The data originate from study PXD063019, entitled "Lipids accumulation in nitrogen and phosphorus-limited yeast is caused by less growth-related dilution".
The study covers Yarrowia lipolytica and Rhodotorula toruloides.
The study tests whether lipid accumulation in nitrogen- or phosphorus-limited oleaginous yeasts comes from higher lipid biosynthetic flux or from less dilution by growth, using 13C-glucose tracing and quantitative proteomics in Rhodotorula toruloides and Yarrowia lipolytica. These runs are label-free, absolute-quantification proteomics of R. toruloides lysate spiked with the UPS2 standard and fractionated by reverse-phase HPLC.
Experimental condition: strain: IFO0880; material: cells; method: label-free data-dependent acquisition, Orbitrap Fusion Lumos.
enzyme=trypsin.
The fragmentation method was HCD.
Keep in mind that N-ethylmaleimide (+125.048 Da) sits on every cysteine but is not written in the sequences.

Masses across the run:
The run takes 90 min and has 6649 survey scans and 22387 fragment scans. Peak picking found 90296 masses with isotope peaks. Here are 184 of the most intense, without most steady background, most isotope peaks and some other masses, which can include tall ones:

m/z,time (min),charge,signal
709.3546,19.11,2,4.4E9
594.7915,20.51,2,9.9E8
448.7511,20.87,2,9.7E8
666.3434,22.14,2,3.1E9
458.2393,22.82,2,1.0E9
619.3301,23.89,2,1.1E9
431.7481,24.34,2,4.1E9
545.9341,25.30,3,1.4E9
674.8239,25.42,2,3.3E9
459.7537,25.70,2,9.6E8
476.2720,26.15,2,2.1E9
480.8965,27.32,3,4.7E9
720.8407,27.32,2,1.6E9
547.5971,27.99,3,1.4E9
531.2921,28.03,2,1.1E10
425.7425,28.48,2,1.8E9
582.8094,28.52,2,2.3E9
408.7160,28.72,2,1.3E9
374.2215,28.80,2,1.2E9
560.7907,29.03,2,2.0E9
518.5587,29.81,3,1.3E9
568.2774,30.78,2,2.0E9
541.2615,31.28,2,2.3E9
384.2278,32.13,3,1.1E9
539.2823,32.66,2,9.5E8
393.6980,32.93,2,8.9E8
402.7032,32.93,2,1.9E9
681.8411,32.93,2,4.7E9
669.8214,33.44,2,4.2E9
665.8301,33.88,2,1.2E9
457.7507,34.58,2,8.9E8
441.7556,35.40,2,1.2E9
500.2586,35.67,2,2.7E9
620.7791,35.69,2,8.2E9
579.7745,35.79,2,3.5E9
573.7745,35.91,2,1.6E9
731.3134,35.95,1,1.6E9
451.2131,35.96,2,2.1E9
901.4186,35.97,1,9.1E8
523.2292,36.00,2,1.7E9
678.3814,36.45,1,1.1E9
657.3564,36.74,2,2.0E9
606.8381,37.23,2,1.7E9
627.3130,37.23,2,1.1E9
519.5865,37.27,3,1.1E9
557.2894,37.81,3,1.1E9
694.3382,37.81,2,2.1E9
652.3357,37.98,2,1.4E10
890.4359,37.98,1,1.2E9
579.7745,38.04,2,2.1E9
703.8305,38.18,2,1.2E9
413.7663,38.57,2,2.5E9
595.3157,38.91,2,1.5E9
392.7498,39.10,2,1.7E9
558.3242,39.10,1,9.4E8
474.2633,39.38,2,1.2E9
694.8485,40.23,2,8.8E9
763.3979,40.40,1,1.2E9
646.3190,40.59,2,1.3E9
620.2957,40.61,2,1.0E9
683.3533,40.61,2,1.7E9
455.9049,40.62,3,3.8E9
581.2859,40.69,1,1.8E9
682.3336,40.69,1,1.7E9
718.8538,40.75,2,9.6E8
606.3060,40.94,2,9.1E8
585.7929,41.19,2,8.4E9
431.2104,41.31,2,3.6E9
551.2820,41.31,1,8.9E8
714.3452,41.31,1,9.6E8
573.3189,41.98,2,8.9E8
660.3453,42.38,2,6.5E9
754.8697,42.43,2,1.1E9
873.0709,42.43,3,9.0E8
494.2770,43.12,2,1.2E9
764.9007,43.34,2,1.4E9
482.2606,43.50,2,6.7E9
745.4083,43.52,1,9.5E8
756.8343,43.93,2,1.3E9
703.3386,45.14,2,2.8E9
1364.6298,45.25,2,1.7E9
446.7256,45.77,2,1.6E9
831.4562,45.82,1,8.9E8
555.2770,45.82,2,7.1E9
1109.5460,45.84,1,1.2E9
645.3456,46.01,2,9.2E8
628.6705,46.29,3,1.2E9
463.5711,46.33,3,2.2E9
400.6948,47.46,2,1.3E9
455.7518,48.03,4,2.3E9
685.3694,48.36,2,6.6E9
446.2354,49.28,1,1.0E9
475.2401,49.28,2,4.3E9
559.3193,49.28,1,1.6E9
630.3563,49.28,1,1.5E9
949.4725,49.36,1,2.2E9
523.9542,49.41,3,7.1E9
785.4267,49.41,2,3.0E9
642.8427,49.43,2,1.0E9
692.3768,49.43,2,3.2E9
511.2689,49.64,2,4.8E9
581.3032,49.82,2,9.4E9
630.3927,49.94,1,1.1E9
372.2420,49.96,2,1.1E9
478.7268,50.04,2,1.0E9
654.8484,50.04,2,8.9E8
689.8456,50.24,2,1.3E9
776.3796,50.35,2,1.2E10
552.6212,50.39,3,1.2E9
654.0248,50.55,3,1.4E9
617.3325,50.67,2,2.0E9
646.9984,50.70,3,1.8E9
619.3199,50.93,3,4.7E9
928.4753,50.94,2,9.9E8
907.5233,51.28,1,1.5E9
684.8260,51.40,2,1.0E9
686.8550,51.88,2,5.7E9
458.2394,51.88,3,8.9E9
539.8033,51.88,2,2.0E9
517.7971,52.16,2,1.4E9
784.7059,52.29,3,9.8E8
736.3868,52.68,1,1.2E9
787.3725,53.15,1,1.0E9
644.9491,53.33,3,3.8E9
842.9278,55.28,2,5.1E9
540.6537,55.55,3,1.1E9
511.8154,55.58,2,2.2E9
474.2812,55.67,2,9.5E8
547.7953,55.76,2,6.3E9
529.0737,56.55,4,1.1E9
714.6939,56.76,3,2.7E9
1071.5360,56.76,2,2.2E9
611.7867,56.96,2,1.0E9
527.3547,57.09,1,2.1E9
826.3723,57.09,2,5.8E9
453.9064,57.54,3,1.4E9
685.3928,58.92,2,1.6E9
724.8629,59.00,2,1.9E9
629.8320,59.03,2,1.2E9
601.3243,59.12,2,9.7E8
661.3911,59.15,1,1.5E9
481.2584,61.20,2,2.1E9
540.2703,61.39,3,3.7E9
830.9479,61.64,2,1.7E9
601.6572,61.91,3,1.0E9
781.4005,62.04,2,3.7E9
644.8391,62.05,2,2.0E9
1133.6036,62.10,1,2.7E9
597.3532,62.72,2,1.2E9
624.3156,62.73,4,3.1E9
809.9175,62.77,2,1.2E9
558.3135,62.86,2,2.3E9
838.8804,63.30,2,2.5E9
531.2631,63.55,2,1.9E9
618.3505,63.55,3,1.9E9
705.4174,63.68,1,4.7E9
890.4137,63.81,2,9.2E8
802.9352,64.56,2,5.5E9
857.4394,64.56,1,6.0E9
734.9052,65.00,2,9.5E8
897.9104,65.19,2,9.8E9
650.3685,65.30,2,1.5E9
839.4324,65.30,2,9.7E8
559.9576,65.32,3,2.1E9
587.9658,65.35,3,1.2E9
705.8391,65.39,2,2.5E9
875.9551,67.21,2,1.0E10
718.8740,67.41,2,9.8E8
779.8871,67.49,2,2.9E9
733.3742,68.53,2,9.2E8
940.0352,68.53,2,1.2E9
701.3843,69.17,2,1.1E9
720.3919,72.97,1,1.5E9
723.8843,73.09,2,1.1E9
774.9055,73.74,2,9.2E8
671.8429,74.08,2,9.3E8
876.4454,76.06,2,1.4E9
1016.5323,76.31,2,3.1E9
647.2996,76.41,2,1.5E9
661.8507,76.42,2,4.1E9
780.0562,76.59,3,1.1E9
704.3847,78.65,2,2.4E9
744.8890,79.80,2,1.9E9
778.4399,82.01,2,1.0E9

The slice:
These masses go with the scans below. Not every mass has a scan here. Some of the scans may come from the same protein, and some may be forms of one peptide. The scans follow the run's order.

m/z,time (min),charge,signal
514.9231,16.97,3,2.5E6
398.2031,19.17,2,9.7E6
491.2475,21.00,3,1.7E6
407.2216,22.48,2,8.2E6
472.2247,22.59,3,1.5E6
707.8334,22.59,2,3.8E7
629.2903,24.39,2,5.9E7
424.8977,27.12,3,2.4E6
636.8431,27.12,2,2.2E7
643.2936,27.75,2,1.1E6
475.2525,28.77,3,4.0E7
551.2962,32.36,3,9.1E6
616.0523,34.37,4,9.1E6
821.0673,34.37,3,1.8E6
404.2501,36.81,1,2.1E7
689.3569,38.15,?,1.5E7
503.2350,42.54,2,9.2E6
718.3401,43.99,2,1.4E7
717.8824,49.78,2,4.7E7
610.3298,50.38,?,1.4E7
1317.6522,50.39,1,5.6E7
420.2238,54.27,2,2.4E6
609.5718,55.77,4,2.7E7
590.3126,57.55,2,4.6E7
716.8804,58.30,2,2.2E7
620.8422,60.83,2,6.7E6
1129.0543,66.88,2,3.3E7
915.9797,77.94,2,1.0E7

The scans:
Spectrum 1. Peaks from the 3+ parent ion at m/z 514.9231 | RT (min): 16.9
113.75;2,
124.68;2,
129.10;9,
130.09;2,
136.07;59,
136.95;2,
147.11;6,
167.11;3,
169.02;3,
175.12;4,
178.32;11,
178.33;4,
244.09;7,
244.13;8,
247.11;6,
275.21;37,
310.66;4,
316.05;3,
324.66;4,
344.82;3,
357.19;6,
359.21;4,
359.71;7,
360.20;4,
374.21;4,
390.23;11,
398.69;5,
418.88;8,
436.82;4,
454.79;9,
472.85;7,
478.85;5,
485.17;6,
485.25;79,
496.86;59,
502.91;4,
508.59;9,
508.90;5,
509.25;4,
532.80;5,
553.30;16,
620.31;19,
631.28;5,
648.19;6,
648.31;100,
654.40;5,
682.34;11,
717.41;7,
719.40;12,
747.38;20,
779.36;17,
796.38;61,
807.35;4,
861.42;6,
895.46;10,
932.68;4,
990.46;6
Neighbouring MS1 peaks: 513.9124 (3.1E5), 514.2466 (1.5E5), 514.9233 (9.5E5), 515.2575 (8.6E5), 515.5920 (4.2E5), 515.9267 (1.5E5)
Likeliest peptide: RAEQYVNEYN[Deamidated]KK 99%
From: RHTO0S09e06502g1_1 (RHTO0S_09e06502g, A0A061BCB1)
Peak identities:
y1-H2O	129.10
y1-NH3	130.09
imm(Y)	136.07
y1	147.11
int NE	244.09
int N[Deamidated]K	244.13
y2	275.21
b5^2+	324.66
b3	357.19
y3	390.23
y6^2+	398.69
b4	485.25
precursor-NH3^3+	509.25
y4	553.30
a5	620.31
b5-NH3	631.28
b5	648.31
y5	682.34
b6	747.38
y6-NH3	779.36
y6	796.38
b7	861.42
y7	895.46
b8	990.46

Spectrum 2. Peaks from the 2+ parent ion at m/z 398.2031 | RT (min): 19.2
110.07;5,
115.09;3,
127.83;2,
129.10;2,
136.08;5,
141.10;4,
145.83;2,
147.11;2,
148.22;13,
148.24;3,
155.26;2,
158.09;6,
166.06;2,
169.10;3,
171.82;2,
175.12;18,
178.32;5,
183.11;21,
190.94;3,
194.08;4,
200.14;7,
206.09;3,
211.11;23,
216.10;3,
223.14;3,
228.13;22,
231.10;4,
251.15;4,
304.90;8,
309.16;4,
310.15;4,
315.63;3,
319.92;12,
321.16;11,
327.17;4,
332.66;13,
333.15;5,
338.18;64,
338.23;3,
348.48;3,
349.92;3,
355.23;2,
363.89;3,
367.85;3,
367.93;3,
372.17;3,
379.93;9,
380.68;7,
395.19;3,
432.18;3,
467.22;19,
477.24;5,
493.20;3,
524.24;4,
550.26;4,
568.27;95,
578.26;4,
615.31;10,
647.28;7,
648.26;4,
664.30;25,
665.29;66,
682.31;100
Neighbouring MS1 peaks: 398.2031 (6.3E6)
Likeliest peptide: no confident match

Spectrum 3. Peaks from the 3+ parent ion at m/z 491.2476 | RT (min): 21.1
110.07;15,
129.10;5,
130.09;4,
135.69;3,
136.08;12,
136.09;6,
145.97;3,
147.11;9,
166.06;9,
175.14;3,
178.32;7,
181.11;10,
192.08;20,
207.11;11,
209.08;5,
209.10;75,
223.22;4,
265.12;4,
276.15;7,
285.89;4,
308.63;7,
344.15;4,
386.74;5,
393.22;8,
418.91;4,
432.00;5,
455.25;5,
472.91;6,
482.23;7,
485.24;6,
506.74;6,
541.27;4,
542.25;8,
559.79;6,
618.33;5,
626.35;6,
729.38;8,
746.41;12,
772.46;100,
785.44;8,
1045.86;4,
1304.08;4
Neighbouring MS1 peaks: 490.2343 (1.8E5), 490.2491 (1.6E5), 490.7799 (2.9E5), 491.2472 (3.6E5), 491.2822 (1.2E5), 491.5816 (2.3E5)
Likeliest peptide: HH[Oxidation]THSAPVEAIEK 25%; else HHTH[Oxidation]SAPVEAIEK 25%; else H[Oxidation]HTHSAPVEAIEK 20%
The peaks do not settle the modification site.
From: Mitochondrial fission process protein 1 (FGENESH: predicted gene_8.434, A0A0K3CIC9), if the peptide is right
Peak identities (first sequence):
imm(H)	110.07
y1-H2O	129.10
y1-NH3	130.09
y1	147.11
b4^2+	265.12
y2	276.15
b5^2+	308.63
b6^2+	344.15
y7^2+	393.22
precursor-H2O^3+	485.24
b9^2+	506.74
b10^2+	542.25
y7	785.44

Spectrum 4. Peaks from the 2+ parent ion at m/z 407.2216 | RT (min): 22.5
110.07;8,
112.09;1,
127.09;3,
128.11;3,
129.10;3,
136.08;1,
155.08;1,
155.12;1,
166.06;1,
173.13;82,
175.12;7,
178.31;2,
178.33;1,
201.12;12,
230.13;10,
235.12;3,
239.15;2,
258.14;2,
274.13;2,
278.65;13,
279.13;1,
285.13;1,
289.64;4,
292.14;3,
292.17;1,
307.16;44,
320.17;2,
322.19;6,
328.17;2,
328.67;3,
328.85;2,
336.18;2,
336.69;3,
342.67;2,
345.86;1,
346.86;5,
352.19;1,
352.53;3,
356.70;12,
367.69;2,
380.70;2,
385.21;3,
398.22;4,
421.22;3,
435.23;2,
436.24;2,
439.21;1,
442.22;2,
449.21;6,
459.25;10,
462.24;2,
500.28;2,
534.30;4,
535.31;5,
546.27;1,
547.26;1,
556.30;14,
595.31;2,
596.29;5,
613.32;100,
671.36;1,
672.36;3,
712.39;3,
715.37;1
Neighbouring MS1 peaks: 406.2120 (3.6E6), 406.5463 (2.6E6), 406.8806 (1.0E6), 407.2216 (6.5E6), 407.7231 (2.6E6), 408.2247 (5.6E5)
Likeliest peptide: TVGPHFR 99%
From: RHTO0S09e06502g1_1 (RHTO0S_09e06502g, A0A061BCB1)
Peak identities:
imm(H)	110.07
imm(R-NH3)	112.09
int GP-CO	127.09
int GP	155.08
a2	173.13
y1	175.12
b2	201.12
int PH	235.12
b3	258.14
y4^2+	278.65
int HF	285.13
int GPH	292.14
y5^2+	307.16
y2	322.19
y6^2+	356.70
precursor-H2O^2+	398.22
int GPHF	439.21
y3-NH3	442.22
y3	459.25
y4	556.30
y5-NH3	596.29
y5	613.32
y6	712.39

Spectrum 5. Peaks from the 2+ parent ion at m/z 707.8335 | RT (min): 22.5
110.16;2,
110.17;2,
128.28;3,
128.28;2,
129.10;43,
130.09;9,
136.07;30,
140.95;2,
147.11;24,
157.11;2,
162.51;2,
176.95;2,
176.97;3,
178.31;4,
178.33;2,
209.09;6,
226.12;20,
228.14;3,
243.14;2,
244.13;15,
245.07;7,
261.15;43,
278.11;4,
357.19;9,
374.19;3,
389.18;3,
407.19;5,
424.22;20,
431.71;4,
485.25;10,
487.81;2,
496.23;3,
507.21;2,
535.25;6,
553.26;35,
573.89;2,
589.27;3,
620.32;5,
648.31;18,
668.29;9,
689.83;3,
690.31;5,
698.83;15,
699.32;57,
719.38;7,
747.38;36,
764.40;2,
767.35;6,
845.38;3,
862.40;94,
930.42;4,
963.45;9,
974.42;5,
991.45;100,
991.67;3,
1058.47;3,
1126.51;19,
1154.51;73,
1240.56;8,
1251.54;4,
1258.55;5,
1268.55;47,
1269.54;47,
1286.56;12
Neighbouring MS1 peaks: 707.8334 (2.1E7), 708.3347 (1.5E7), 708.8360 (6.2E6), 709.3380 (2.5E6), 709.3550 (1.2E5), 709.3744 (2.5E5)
Compared with scan 1, the neutral mass is about 128.10 Da lighter. Recurring here: that scan's b3, b4, b5, b6 and y1. Shifted by that mass: scan 1's y6 to 668.29 (y5 here), y7 to 767.35 (y6 here).
Likeliest peptide: RAEQYVN[Deamidated]EYNK 99%
From: RHTO0S09e06502g1_1 (RHTO0S_09e06502g, A0A061BCB1)
Peak identities:
y1-H2O	129.10
y1-NH3	130.09
imm(Y)	136.07
y1	147.11
b2	228.14
y2-H2O	243.14
y2-NH3	244.13
int N[Deamidated]E	245.07
y2	261.15
int YN	278.11
b3	357.19
b6^2+	374.19
y3-NH3	407.19
y3	424.22
b7^2+	431.71
b4	485.25
b8^2+	496.23
int YVN[Deamidated]E	507.21
y4-H2O	535.25
y4	553.26
a5	620.32
b5	648.31
y5	668.29
precursor-H2O^2+	698.83
precursor-NH3^2+	699.32
a6	719.38
b6	747.38
y6	767.35
b7-NH3	845.38
b7	862.40
y7	930.42
a8	963.45
b8-NH3	974.42
b8	991.45
y8	1058.47
a9	1126.51
b9	1154.51
y10-H2O	1240.56
y10	1258.55
b10	1268.55

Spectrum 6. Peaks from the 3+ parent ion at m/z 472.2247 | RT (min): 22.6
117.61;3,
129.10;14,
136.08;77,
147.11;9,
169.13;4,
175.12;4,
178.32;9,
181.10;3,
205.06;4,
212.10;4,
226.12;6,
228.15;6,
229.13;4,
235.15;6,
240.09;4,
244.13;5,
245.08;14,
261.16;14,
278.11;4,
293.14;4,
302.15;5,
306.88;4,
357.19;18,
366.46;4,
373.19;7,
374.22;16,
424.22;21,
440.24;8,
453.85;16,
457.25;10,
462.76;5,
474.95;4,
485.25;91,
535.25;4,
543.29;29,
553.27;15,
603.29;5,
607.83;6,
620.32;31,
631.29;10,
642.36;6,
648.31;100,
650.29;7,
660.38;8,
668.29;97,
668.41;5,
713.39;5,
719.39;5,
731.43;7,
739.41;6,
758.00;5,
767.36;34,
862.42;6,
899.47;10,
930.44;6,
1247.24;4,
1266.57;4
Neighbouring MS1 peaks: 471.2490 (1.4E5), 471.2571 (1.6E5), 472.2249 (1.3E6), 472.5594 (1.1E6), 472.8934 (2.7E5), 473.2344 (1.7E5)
Same neutral mass as scan 5, at another charge and at about the same time. The peaks in common include scan 5's b7, y1, y2, y3, y4, y5, y6 and y7.
Likeliest peptide: RAEQYVN[Deamidated]EYNK 99%
From: RHTO0S09e06502g1_1 (RHTO0S_09e06502g, A0A061BCB1)
Peak identities:
y1-H2O	129.10
imm(Y)	136.08
y1	147.11
b2	228.15
y2-NH3	244.13
int N[Deamidated]E	245.08
y2	261.16
int YN	278.11
b3	357.19
y3	424.22
a4	457.25
b4	485.25
y4-H2O	535.25
y4	553.27
a5	620.32
b5-NH3	631.29
b5	648.31
y5-H2O	650.29
y5	668.29
y6	767.36
b7	862.42
y7	930.44

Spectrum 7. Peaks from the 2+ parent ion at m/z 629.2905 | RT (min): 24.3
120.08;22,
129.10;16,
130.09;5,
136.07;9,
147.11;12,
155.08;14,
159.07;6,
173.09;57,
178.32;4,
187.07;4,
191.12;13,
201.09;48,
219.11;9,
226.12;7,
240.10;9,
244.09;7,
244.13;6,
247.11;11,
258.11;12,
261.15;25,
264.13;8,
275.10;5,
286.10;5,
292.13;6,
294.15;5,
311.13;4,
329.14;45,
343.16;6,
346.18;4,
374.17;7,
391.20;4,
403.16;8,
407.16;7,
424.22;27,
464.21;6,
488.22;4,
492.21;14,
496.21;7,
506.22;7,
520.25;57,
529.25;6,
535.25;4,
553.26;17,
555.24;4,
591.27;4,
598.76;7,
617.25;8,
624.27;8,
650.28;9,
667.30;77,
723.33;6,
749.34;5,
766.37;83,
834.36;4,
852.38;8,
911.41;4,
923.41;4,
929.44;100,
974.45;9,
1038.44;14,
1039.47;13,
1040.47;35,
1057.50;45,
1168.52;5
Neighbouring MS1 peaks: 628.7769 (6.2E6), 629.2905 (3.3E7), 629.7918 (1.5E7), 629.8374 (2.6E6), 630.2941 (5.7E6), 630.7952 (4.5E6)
Against scan 6, the neutral mass is about 157.09 Da lighter. The peaks in common include scan 6's y1, y2, y3 and y4.
Likeliest peptide: AEQYVNEYNK 99%
From: RHTO0S09e06502g1_1 (RHTO0S_09e06502g, A0A061BCB1)
Peak identities:
y1-H2O	129.10
y1-NH3	130.09
imm(Y)	136.07
y1	147.11
a2	173.09
b2	201.09
int EQ-H2O	240.10
int NE	244.09
y2-NH3	244.13
int EQ	258.11
y2	261.15
int QY-CO	264.13
int QY	292.13
b3-H2O	311.13
b3	329.14
int VNE	343.16
int QYV	391.20
int NEY	407.16
y3	424.22
a4	464.21
b4	492.21
int YVNE	506.22
y8-H2O^2+	520.25
y8^2+	529.25
y4-H2O	535.25
y4	553.26
b5	591.27
y5-NH3	650.28
y5	667.30
y6-NH3	749.34
y6	766.37
b7	834.36
y7-H2O	911.41
y7	929.44
y8-H2O	1039.47
y8-NH3	1040.47
y8	1057.50
y9-H2O	1168.52

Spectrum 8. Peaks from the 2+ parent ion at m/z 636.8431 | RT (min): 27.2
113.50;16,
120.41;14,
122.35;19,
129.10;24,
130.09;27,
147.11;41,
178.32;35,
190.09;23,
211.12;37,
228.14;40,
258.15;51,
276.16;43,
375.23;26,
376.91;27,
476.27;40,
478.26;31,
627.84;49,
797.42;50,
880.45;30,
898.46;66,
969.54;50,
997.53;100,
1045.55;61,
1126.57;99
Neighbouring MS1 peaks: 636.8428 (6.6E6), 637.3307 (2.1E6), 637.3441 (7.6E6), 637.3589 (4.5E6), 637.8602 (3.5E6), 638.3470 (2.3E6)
Likeliest peptide: ARPEITETVEK 99%
From: ATP synthase subunit d, mitochondrial (AAT19DRAFT_14912, A0A2T0A9B8)
Peak identities:
y1-H2O	129.10
y1-NH3	130.09
y1	147.11
b2-NH3	211.12
b2	228.14
y2-H2O	258.15
y2	276.16
y3	375.23
y4	476.27
precursor-H2O^2+	627.84
b7	797.42
b8-H2O	880.45
b8	898.46
a9	969.54
b9	997.53
y9	1045.55
b10	1126.57

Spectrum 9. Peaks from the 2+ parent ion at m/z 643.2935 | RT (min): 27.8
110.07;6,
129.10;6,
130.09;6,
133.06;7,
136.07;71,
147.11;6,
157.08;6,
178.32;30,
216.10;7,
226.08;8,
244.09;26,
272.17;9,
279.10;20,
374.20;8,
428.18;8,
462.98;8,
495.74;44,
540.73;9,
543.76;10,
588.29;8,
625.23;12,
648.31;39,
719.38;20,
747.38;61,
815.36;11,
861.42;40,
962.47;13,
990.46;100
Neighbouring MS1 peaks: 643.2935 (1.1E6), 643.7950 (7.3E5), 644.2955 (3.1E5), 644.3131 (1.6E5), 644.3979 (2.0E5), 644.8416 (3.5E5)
Against scan 5, this peptide measures about 129.08 Da lighter. Recurring here: that scan's b5, b6 and b6^2+.
Likeliest peptide: RAEQYVNEYN 99%
From: RHTO0S09e06502g1_1 (RHTO0S_09e06502g, A0A061BCB1)
Peak identities:
y1	133.06
imm(Y)	136.07
int NE-CO	216.10
int NE-H2O	226.08
int NE	244.09
y2-NH3	279.10
b6^2+	374.20
b8^2+	495.74
b5	648.31
a6	719.38
b6	747.38
b7	861.42
a8	962.47
b8	990.46

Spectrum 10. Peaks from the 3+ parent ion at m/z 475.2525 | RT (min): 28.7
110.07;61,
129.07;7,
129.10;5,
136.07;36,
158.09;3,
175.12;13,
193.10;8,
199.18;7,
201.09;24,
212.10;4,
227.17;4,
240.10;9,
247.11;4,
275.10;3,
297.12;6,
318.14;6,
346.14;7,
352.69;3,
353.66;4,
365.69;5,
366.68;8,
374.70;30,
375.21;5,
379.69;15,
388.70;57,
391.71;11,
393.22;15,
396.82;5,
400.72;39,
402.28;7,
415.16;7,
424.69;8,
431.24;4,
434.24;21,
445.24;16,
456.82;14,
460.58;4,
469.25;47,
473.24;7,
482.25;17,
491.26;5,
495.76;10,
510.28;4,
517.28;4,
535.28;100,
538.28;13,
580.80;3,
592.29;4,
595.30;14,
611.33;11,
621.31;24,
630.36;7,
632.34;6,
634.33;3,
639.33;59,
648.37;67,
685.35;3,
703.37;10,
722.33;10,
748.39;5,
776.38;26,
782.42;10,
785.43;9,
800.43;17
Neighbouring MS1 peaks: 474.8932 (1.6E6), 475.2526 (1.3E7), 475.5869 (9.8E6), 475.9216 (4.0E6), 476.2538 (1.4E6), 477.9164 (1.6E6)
Likeliest peptide: RAFYTHLTSTAR 99%
From: GAF domain-like protein (FGENESH: predicted gene_7.342, A0A0K3CLK8)
Peak identities:
imm(H)	110.07
imm(Y)	136.07
y1-NH3	158.09
y1	175.12
b3	375.21
b6-H2O^2+	379.69
b6^2+	388.70
y7^2+	393.22
y4	434.24
b7^2+	445.24
precursor-H2O^3+	469.25
b8^2+	495.76
a4	510.28
y5	535.28
b4	538.28
b10-H2O^2+	580.80
a5	611.33
b5-H2O	621.31
y6-H2O	630.36
y11^2+	634.33
b5	639.33
y6	648.37
a6	748.39
b6	776.38
y7	785.43

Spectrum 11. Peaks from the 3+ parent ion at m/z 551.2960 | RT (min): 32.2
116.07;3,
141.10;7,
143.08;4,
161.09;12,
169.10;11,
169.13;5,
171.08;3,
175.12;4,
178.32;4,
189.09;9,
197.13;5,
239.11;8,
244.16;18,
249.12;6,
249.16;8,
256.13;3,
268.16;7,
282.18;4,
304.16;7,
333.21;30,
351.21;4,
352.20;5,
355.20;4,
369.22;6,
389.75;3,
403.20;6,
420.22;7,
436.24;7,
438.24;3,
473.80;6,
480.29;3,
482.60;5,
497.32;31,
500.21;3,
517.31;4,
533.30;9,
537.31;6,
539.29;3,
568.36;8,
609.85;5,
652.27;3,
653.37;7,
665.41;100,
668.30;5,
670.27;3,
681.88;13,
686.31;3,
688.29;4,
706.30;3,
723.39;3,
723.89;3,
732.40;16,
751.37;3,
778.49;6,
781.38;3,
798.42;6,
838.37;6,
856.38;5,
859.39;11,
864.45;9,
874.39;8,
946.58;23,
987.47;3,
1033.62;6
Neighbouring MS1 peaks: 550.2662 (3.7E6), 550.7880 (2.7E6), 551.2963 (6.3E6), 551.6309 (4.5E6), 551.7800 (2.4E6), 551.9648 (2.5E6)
Likeliest peptide: TSTGSNASPALPAPPRK 99%
From: SAC domain-containing protein (FGENESH: predicted gene_9.310, A0A0K3CJI7)
Peak identities:
int PA-CO	141.10
a2	161.09
int PA	169.10
b2-H2O	171.08
b2	189.09
y4^2+	249.16
int ASP	256.13
int PAL	282.18
y6^2+	333.21
int SPAL	369.22
y7^2+	389.75
y9^2+	473.80
y4-NH3	480.29
y4	497.32
y10^2+	517.31
y5	568.36
y12^2+	609.85
y13^2+	653.37
y6	665.41
y14^2+	681.88
b8-H2O	688.29
b8	706.30
y15-H2O^2+	723.39
y15-NH3^2+	723.89
y15^2+	732.40
y7	778.49
b10-H2O	856.38
b10	874.39
y9	946.58
b11	987.47
y10	1033.62

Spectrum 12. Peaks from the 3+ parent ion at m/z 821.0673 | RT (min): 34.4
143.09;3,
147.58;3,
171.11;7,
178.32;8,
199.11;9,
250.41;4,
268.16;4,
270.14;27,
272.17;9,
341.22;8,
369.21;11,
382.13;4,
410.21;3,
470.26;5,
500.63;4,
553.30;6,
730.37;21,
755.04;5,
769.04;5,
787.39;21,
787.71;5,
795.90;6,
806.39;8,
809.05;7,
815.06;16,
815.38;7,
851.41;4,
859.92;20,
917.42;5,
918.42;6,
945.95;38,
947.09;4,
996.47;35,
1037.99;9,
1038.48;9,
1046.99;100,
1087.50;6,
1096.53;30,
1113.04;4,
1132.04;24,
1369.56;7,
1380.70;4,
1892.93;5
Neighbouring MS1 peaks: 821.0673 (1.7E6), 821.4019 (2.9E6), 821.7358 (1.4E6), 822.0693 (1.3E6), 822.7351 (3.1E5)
Likeliest peptide: TPAVTTGDQMPGSAYESRPSRPR 90%
From: Ras guanine nucleotide exchange factor domain-containing protein (AAT19DRAFT_16535, A0A2T0A3M4)
Peak identities:
a2	171.11
b2	199.11
int PAV	268.16
b3	270.14
y2	272.17
a4	341.22
b4	369.21
b5	470.26
y13^2+	730.37
y14-NH3^2+	787.39
y14^2+	795.90
precursor-H2O^3+	815.06
y15-NH3^2+	851.41
y15^2+	859.92
y17^2+	945.95
y18^2+	996.47
y19-H2O^2+	1037.99
y19-NH3^2+	1038.48
y19^2+	1046.99
y20^2+	1096.53
y21^2+	1132.04

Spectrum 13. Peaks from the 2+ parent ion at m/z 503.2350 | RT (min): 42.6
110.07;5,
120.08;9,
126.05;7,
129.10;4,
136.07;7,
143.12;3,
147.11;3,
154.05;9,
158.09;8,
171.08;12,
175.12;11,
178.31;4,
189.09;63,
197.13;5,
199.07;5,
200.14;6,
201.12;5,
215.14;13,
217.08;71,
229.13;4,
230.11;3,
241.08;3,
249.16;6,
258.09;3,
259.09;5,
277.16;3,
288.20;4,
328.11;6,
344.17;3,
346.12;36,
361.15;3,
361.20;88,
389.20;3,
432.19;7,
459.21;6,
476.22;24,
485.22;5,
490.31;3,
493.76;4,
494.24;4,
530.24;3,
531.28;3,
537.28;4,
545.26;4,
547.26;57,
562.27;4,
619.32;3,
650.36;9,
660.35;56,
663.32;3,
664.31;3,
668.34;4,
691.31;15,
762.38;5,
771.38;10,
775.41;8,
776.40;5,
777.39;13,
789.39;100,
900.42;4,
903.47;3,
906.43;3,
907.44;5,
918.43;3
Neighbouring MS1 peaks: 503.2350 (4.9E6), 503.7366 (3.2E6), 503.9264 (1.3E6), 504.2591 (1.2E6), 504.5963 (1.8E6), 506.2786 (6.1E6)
Likeliest peptide: SEELADWR 99%
From: Phosphatase and actin regulator (FGENESH: predicted gene_12.18, A0A0K3CMS9)
Peak identities:
y1-NH3	158.09
y1	175.12
a2	189.09
b2-H2O	199.07
b2	217.08
int EE-H2O	241.08
int EE	259.09
b3-H2O	328.11
y2-NH3	344.17
b3	346.12
y2	361.20
b4	459.21
y3	476.22
b5	530.24
y4	547.26
y5	660.35
y6-H2O	771.38
y6	789.39
y7-H2O	900.42
y7	918.43

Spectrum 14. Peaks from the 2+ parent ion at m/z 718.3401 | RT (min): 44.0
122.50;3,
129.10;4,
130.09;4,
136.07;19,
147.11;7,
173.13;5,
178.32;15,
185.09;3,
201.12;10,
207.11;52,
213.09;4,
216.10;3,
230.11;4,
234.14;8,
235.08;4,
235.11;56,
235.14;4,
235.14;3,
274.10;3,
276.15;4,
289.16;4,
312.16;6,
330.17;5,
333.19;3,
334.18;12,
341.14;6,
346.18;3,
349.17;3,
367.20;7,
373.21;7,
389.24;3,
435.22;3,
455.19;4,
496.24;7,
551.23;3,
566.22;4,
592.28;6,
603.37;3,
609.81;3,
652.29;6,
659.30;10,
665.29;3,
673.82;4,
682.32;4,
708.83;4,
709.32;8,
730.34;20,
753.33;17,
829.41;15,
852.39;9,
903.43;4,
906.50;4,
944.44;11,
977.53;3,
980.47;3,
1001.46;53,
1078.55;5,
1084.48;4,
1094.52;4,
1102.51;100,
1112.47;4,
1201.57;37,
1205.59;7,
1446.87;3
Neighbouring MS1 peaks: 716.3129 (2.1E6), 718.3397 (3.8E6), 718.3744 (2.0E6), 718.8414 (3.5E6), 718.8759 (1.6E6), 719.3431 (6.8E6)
Likeliest peptide: AYVTGDVAYEGYK 99%
From: Mitochondrial fission process protein 1 (FGENESH: predicted gene_8.434, A0A0K3CIC9)
Peak identities:
y1-H2O	129.10
y1-NH3	130.09
imm(Y)	136.07
y1	147.11
int VT-CO	173.13
int VT	201.12
a2	207.11
b2	235.11
int TGD	274.10
b3	334.18
y3	367.20
b4	435.22
y4	496.24
y11-H2O^2+	592.28
y5	659.30
y12-H2O^2+	673.82
y6	730.34
y7	829.41
y8	944.44
y9	1001.46
y10-H2O	1084.48
y10	1102.51
y11	1201.57

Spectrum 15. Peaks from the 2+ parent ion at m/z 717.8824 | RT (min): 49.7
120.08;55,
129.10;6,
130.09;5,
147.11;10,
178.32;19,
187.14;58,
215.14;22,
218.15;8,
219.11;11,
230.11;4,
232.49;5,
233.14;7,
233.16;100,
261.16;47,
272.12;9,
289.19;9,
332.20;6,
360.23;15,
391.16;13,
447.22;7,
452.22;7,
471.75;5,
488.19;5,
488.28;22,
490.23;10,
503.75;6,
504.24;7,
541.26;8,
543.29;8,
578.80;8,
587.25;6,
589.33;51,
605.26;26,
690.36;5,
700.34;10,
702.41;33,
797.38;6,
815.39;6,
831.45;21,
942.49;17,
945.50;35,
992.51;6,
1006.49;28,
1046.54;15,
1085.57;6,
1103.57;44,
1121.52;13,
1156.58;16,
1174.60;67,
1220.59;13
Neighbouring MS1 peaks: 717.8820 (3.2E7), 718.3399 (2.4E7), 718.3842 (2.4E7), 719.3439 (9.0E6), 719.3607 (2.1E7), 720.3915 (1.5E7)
Likeliest peptide: FLAGTNEITGAAAAK 99%
From: DNA topoisomerase 2 (FGENESH: predicted gene_6.11, A0A0K3CE66)
Peak identities:
imm(F)	120.08
y1-H2O	129.10
y1-NH3	130.09
y1	147.11
int IT-CO	187.14
int IT	215.14
y2	218.15
int AGT	230.11
a2	233.16
b2	261.16
y3	289.19
b3	332.20
y4	360.23
y6	488.28
y12-H2O^2+	543.29
y13-H2O^2+	578.80
y7	589.33
y8	702.41
y9	831.45
y10	945.50
y11	1046.54
y12-H2O	1085.57
y12	1103.57
y13-H2O	1156.58
y13	1174.60

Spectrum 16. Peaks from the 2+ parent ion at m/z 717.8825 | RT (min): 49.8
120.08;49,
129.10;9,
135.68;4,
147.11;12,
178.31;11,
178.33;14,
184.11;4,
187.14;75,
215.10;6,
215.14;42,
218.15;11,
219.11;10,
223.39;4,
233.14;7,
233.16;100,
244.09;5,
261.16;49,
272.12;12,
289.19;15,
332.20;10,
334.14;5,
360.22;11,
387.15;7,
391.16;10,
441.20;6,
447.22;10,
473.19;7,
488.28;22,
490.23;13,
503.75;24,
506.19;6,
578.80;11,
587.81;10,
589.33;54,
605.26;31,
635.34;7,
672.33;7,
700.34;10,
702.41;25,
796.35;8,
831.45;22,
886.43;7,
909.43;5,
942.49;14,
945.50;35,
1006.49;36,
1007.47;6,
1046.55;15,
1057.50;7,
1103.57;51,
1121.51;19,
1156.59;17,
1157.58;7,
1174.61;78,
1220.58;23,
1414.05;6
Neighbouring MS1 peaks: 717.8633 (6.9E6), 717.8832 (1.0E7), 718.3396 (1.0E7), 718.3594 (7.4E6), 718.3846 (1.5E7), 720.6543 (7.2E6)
The same precursor as scan 15 and at about the same time. Shared peaks include that scan's y6, y7, y8, y9, y10, y11, y12 and y13.
Likeliest peptide: FLAGTNEITGAAAAK 99%
From: DNA topoisomerase 2 (FGENESH: predicted gene_6.11, A0A0K3CE66)
Peak identities:
imm(F)	120.08
y1-H2O	129.10
y1	147.11
int IT-CO	187.14
int IT	215.14
y2	218.15
a2	233.16
int NE	244.09
b2	261.16
y3	289.19
b3	332.20
y4	360.22
y6	488.28
y13-H2O^2+	578.80
y13^2+	587.81
y7	589.33
y8	702.41
y9	831.45
y10	945.50
y11	1046.55
y12	1103.57
y13-H2O	1156.59
y13-NH3	1157.58
y13	1174.61

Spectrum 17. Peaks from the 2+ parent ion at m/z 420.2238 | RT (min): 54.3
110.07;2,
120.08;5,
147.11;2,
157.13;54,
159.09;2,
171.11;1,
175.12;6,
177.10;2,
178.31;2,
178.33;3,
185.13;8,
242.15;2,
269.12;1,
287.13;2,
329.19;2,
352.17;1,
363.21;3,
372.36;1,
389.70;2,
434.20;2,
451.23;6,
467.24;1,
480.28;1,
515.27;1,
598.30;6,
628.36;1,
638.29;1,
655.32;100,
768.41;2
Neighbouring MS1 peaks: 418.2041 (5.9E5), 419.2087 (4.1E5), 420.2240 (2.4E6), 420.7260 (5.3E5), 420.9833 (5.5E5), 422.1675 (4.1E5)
Likeliest peptide: AIGFFER 99%
From: Phosphatase and actin regulator (FGENESH: predicted gene_12.18, A0A0K3CMS9)
Peak identities:
imm(F)	120.08
a2	157.13
int IG	171.11
y1	175.12
b2	185.13
b3	242.15
y2-NH3	287.13
int GFF	352.17
y3-NH3	434.20
y3	451.23
y4	598.30
y5-NH3	638.29
y5	655.32

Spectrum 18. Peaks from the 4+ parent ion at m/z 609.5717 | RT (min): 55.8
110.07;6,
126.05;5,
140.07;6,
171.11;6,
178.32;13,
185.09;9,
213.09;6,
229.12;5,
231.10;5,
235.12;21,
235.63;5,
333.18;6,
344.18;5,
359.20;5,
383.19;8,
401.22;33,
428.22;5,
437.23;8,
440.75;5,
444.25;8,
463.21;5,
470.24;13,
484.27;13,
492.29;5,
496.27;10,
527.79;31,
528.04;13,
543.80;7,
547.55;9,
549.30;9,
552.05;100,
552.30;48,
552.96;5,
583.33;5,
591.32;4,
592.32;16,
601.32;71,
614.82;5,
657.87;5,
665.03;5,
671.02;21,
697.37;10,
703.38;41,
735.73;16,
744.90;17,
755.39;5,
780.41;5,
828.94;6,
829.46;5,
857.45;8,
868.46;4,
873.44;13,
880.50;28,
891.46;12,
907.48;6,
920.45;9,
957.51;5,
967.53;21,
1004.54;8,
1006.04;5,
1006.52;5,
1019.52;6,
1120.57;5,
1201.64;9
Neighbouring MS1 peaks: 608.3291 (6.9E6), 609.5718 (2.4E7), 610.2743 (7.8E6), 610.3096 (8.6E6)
Likeliest peptide: ETPPPSLGPASSIPHSPSILHSAR 99%
From: Actin cross-linking (FGENESH: predicted gene_14.115, A0A0K3CM22)
Peak identities:
imm(H)	110.07
int LG	171.11
int PS	185.09
b2-H2O	213.09
b2	231.10
int PH	235.12
y4^2+	235.63
y3	333.18
y11^3+	401.22
y8^2+	440.75
y4	470.24
y9^2+	484.27
y21^4+	527.79
y21^4+ M+1	528.04
y10-H2O^2+	543.80
int PPPSLG	549.30
y22^4+	552.05
y22^4+ M+1	552.30
y16^3+	552.96
y5	583.33
y11-H2O^2+	592.32
y11^2+	601.32
y12^2+	657.87
y20^3+	671.02
y21^3+	703.38
y22^3+	735.73
y14^2+	744.90
y15^2+	780.41
y16^2+	828.94
y17^2+	857.45
y8	880.50
y19^2+	957.51
y9	967.53
y20^2+	1006.04
y11	1201.64

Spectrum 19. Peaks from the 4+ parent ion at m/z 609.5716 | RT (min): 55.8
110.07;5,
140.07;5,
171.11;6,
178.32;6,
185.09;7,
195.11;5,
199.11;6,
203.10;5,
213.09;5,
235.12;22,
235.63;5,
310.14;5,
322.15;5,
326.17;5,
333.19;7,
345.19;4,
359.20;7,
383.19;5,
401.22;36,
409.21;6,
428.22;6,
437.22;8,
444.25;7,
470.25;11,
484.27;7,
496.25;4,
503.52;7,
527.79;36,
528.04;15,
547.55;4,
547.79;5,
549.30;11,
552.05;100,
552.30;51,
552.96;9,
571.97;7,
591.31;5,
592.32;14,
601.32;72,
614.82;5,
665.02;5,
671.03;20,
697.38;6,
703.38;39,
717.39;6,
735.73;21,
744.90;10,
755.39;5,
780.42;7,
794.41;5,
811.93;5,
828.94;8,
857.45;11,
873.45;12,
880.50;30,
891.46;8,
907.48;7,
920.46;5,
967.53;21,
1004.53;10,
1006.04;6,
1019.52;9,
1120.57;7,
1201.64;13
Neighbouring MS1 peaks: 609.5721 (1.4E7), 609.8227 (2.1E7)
The same precursor as scan 18 and at about the same time. Recurring here: that scan's y16^3+, y17^2+, y20^2+, y20^3+, y21^3+, y21^4+, y22^3+ and y22^4+.
Likeliest peptide: ETPPPSLGPASSIPHSPSILHSAR 99%
From: Actin cross-linking (FGENESH: predicted gene_14.115, A0A0K3CM22)
Peak identities:
imm(H)	110.07
int LG	171.11
int PS	185.09
int PP	195.11
int TP	199.11
a2	203.10
b2-H2O	213.09
int PH	235.12
y4^2+	235.63
b3-H2O	310.14
int PHS	322.15
y3	333.19
y11^3+	401.22
y4	470.25
y9^2+	484.27
y21^4+	527.79
y21^4+ M+1	528.04
int PPPSLG	549.30
y22^4+	552.05
y22^4+ M+1	552.30
y16^3+	552.96
y17^3+	571.97
y11-H2O^2+	592.32
y11^2+	601.32
y20^3+	671.03
y21^3+	703.38
y22^3+	735.73
y14^2+	744.90
y15^2+	780.42
y16^2+	828.94
y17^2+	857.45
y8	880.50
y9	967.53
y20^2+	1006.04
y11	1201.64

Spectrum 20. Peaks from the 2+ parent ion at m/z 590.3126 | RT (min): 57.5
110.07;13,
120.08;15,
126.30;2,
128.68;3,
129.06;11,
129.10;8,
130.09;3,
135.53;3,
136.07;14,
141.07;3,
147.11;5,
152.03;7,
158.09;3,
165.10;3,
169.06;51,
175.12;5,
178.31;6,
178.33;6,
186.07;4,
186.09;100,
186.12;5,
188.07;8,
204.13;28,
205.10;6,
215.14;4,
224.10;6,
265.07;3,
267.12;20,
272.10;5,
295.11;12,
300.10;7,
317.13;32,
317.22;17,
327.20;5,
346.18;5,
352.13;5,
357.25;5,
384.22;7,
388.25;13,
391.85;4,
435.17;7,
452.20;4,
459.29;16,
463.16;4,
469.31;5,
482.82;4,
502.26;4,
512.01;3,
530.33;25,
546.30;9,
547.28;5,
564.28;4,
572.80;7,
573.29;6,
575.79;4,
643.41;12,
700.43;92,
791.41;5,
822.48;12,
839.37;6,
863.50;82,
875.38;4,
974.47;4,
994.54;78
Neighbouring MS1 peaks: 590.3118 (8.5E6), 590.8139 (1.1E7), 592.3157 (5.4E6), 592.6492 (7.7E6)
Likeliest peptide: GQMYGLAAAIGK 99%
From: FGENESH: predicted gene_10.144 protein (FGENESH: predicted gene_10.144, A0A0K3CQI0)
Peak identities:
y1-H2O	129.10
y1-NH3	130.09
imm(Y)	136.07
y1	147.11
a2	158.09
b2-NH3	169.06
b2	186.09
y2-H2O	186.12
y2	204.13
int MY-CO	267.12
int MY	295.11
b3-NH3	300.10
b3	317.13
y3	317.22
int LAAA	327.20
int MYG	352.13
y4	388.25
y5	459.29
b4-NH3	463.16
y6	530.33
y7	643.41
y8	700.43
y9	863.50
y10	994.54

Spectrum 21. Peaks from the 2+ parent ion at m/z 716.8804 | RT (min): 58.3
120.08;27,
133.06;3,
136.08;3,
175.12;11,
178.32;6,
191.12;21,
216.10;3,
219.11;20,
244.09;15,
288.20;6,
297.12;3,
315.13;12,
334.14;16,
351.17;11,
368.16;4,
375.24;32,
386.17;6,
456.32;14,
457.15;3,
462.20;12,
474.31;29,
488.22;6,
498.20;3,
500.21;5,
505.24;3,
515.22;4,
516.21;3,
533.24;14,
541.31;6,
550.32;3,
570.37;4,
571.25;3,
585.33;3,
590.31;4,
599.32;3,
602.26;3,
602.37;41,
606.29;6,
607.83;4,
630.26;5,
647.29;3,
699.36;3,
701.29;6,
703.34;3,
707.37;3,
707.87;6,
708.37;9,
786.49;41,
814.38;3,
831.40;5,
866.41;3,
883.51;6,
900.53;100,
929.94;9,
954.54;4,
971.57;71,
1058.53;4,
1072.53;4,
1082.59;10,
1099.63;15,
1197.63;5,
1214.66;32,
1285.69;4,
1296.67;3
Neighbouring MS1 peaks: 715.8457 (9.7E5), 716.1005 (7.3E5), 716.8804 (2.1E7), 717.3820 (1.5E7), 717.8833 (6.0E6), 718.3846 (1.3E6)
Likeliest peptide: FADQANALQVSLR 99%
From: Actin cross-linking (FGENESH: predicted gene_14.115, A0A0K3CM22)
Peak identities:
imm(F)	120.08
y1	175.12
a2	191.12
int DQ-CO	216.10
b2	219.11
int DQ	244.09
y2	288.20
int ADQ	315.13
b3	334.14
y3	375.24
int ADQA	386.17
b4	462.20
y4	474.31
b5-H2O	515.22
b5-NH3	516.21
b5	533.24
y10-H2O^2+	541.31
y10^2+	550.32
y5-NH3	585.33
y11-NH3^2+	599.32
y5	602.37
y11^2+	607.83
b6-NH3	630.26
b6	647.29
b7-NH3	701.29
precursor-H2O^2+	707.87
precursor-NH3^2+	708.37
y7	786.49
b8-NH3	814.38
b8	831.40
y8-NH3	883.51
y8	900.53
y9-NH3	954.54
y9	971.57
b10	1058.53
y10-NH3	1082.59
y10	1099.63
y11-NH3	1197.63
y11	1214.66
y12	1285.69

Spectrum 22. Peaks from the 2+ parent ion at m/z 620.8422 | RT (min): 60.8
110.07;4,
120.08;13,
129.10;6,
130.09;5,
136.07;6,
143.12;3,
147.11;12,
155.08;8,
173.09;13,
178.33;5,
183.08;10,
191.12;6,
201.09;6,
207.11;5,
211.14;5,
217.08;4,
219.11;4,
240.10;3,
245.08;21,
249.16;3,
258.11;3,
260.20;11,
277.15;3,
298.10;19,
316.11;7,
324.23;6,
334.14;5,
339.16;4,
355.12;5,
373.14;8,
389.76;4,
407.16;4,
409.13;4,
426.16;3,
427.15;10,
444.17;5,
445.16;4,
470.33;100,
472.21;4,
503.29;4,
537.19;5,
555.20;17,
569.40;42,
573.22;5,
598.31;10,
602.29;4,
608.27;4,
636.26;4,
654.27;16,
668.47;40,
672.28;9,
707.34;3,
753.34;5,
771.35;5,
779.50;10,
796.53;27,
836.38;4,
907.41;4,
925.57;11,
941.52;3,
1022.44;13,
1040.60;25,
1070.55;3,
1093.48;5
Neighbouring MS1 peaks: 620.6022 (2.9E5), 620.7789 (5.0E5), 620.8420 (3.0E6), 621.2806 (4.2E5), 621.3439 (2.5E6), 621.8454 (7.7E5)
Likeliest peptide: EADEQVVPLLK 99%
From: Phosphatase and actin regulator (FGENESH: predicted gene_12.18, A0A0K3CMS9)
Peak identities:
y1-H2O	129.10
y1-NH3	130.09
y1	147.11
a2	173.09
b2-H2O	183.08
b2	201.09
int PL	211.14
int DE-CO	217.08
int EQ-H2O	240.10
int DE	245.08
int EQ	258.11
y2	260.20
b3-H2O	298.10
b3	316.11
int PLL	324.23
int DEQ-H2O	355.12
int DEQ	373.14
b4-H2O	427.15
int ADEQ	444.17
b4	445.16
y4	470.33
int DEQV	472.21
b5-H2O	555.20
y5	569.40
b5	573.22
b6-H2O	654.27
y6	668.47
b6	672.28
b7-H2O	753.34
b7	771.35
y7-NH3	779.50
y7	796.53
y8	925.57
y9	1040.60

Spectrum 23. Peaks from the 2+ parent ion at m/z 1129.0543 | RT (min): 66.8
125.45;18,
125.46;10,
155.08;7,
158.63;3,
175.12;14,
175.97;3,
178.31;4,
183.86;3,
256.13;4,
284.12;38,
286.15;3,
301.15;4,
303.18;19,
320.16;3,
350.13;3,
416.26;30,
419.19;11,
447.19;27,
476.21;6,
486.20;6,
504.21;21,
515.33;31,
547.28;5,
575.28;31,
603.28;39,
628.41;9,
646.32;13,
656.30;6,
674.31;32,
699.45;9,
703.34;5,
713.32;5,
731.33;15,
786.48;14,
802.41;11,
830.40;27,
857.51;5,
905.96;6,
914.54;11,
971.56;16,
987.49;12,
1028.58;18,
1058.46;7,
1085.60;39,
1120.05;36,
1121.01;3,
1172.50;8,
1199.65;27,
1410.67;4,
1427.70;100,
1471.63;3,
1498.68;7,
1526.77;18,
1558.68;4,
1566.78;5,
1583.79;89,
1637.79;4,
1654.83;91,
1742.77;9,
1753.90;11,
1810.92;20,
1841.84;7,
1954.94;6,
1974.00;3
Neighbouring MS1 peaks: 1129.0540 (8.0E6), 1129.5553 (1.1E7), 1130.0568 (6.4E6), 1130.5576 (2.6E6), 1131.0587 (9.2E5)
Likeliest peptide: unassigned

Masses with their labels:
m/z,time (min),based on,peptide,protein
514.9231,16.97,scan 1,RAEQYVNEYN[Deamidated]KK,RHTO0S09e06502g1_1 (A0A061BCB1)
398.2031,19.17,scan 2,unknown,-
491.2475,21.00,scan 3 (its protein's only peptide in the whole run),HH[Oxidation]THSAPVEAIEK (only a guess),"Mitochondrial fission process protein 1 (A0A0K3CIC9), if the peptide is right (rests on one peptide)"
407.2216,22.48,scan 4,TVGPHFR,RHTO0S09e06502g1_1 (A0A061BCB1)
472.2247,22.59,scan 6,RAEQYVN[Deamidated]EYNK,RHTO0S09e06502g1_1 (A0A061BCB1)
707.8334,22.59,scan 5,RAEQYVN[Deamidated]EYNK,RHTO0S09e06502g1_1 (A0A061BCB1)
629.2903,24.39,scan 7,AEQYVNEYNK,RHTO0S09e06502g1_1 (A0A061BCB1)
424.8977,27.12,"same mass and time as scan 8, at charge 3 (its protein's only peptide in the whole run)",ARPEITETVEK,"ATP synthase subunit d, mitochondrial (A0A2T0A9B8) (rests on one peptide)"
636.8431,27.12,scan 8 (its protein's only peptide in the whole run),ARPEITETVEK,"ATP synthase subunit d, mitochondrial (A0A2T0A9B8) (rests on one peptide)"
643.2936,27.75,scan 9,RAEQYVNEYN,RHTO0S09e06502g1_1 (A0A061BCB1)
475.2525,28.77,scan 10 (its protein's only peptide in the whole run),RAFYTHLTSTAR,GAF domain-like protein (A0A0K3CLK8) (rests on one peptide)
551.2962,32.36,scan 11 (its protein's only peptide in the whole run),TSTGSNASPALPAPPRK,SAC domain-containing protein (A0A0K3CJI7) (rests on one peptide)
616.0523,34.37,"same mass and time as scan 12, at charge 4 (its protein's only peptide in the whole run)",TPAVTTGDQMPGSAYESRPSRPR,Ras guanine nucleotide exchange factor domain-containing protein (A0A2T0A3M4) (rests on one peptide)
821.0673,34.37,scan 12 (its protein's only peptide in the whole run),TPAVTTGDQMPGSAYESRPSRPR,Ras guanine nucleotide exchange factor domain-containing protein (A0A2T0A3M4) (rests on one peptide)
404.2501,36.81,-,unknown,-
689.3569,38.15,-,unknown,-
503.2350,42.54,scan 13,SEELADWR,Phosphatase and actin regulator (A0A0K3CMS9)
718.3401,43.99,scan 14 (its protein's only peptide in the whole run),AYVTGDVAYEGYK,Mitochondrial fission process protein 1 (A0A0K3CIC9) (rests on one peptide)
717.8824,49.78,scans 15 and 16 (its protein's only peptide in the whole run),FLAGTNEITGAAAAK,DNA topoisomerase 2 (A0A0K3CE66) (rests on one peptide)
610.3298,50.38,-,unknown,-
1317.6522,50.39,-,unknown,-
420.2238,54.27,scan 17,AIGFFER,Phosphatase and actin regulator (A0A0K3CMS9)
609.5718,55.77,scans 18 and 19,ETPPPSLGPASSIPHSPSILHSAR,Actin cross-linking (A0A0K3CM22)
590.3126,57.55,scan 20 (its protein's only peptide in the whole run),GQMYGLAAAIGK,FGENESH: predicted gene_10.144 protein (A0A0K3CQI0) (rests on one peptide)
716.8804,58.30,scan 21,FADQANALQVSLR,Actin cross-linking (A0A0K3CM22)
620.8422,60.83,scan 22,EADEQVVPLLK,Phosphatase and actin regulator (A0A0K3CMS9)
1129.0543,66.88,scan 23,unknown,-
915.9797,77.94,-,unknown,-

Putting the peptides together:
- Scans 1, 4, 5, 6, 7 and 9: 5 peptides of RHTO0S09e06502g1_1 (RHTO0S_09e06502g, A0A061BCB1). These scans cover residues 47-58 and 190-196 of its 243 residues.
- Scans 13, 17 and 22: 3 peptides of Phosphatase and actin regulator (FGENESH: predicted gene_12.18, A0A0K3CMS9). These scans cover residues 455-461, 499-509 and 668-675 of its 784 residues.
- Scans 18, 19 and 21: 2 peptides of Actin cross-linking (FGENESH: predicted gene_14.115, A0A0K3CM22). These scans cover residues 77-100 and 513-525 of its 768 residues.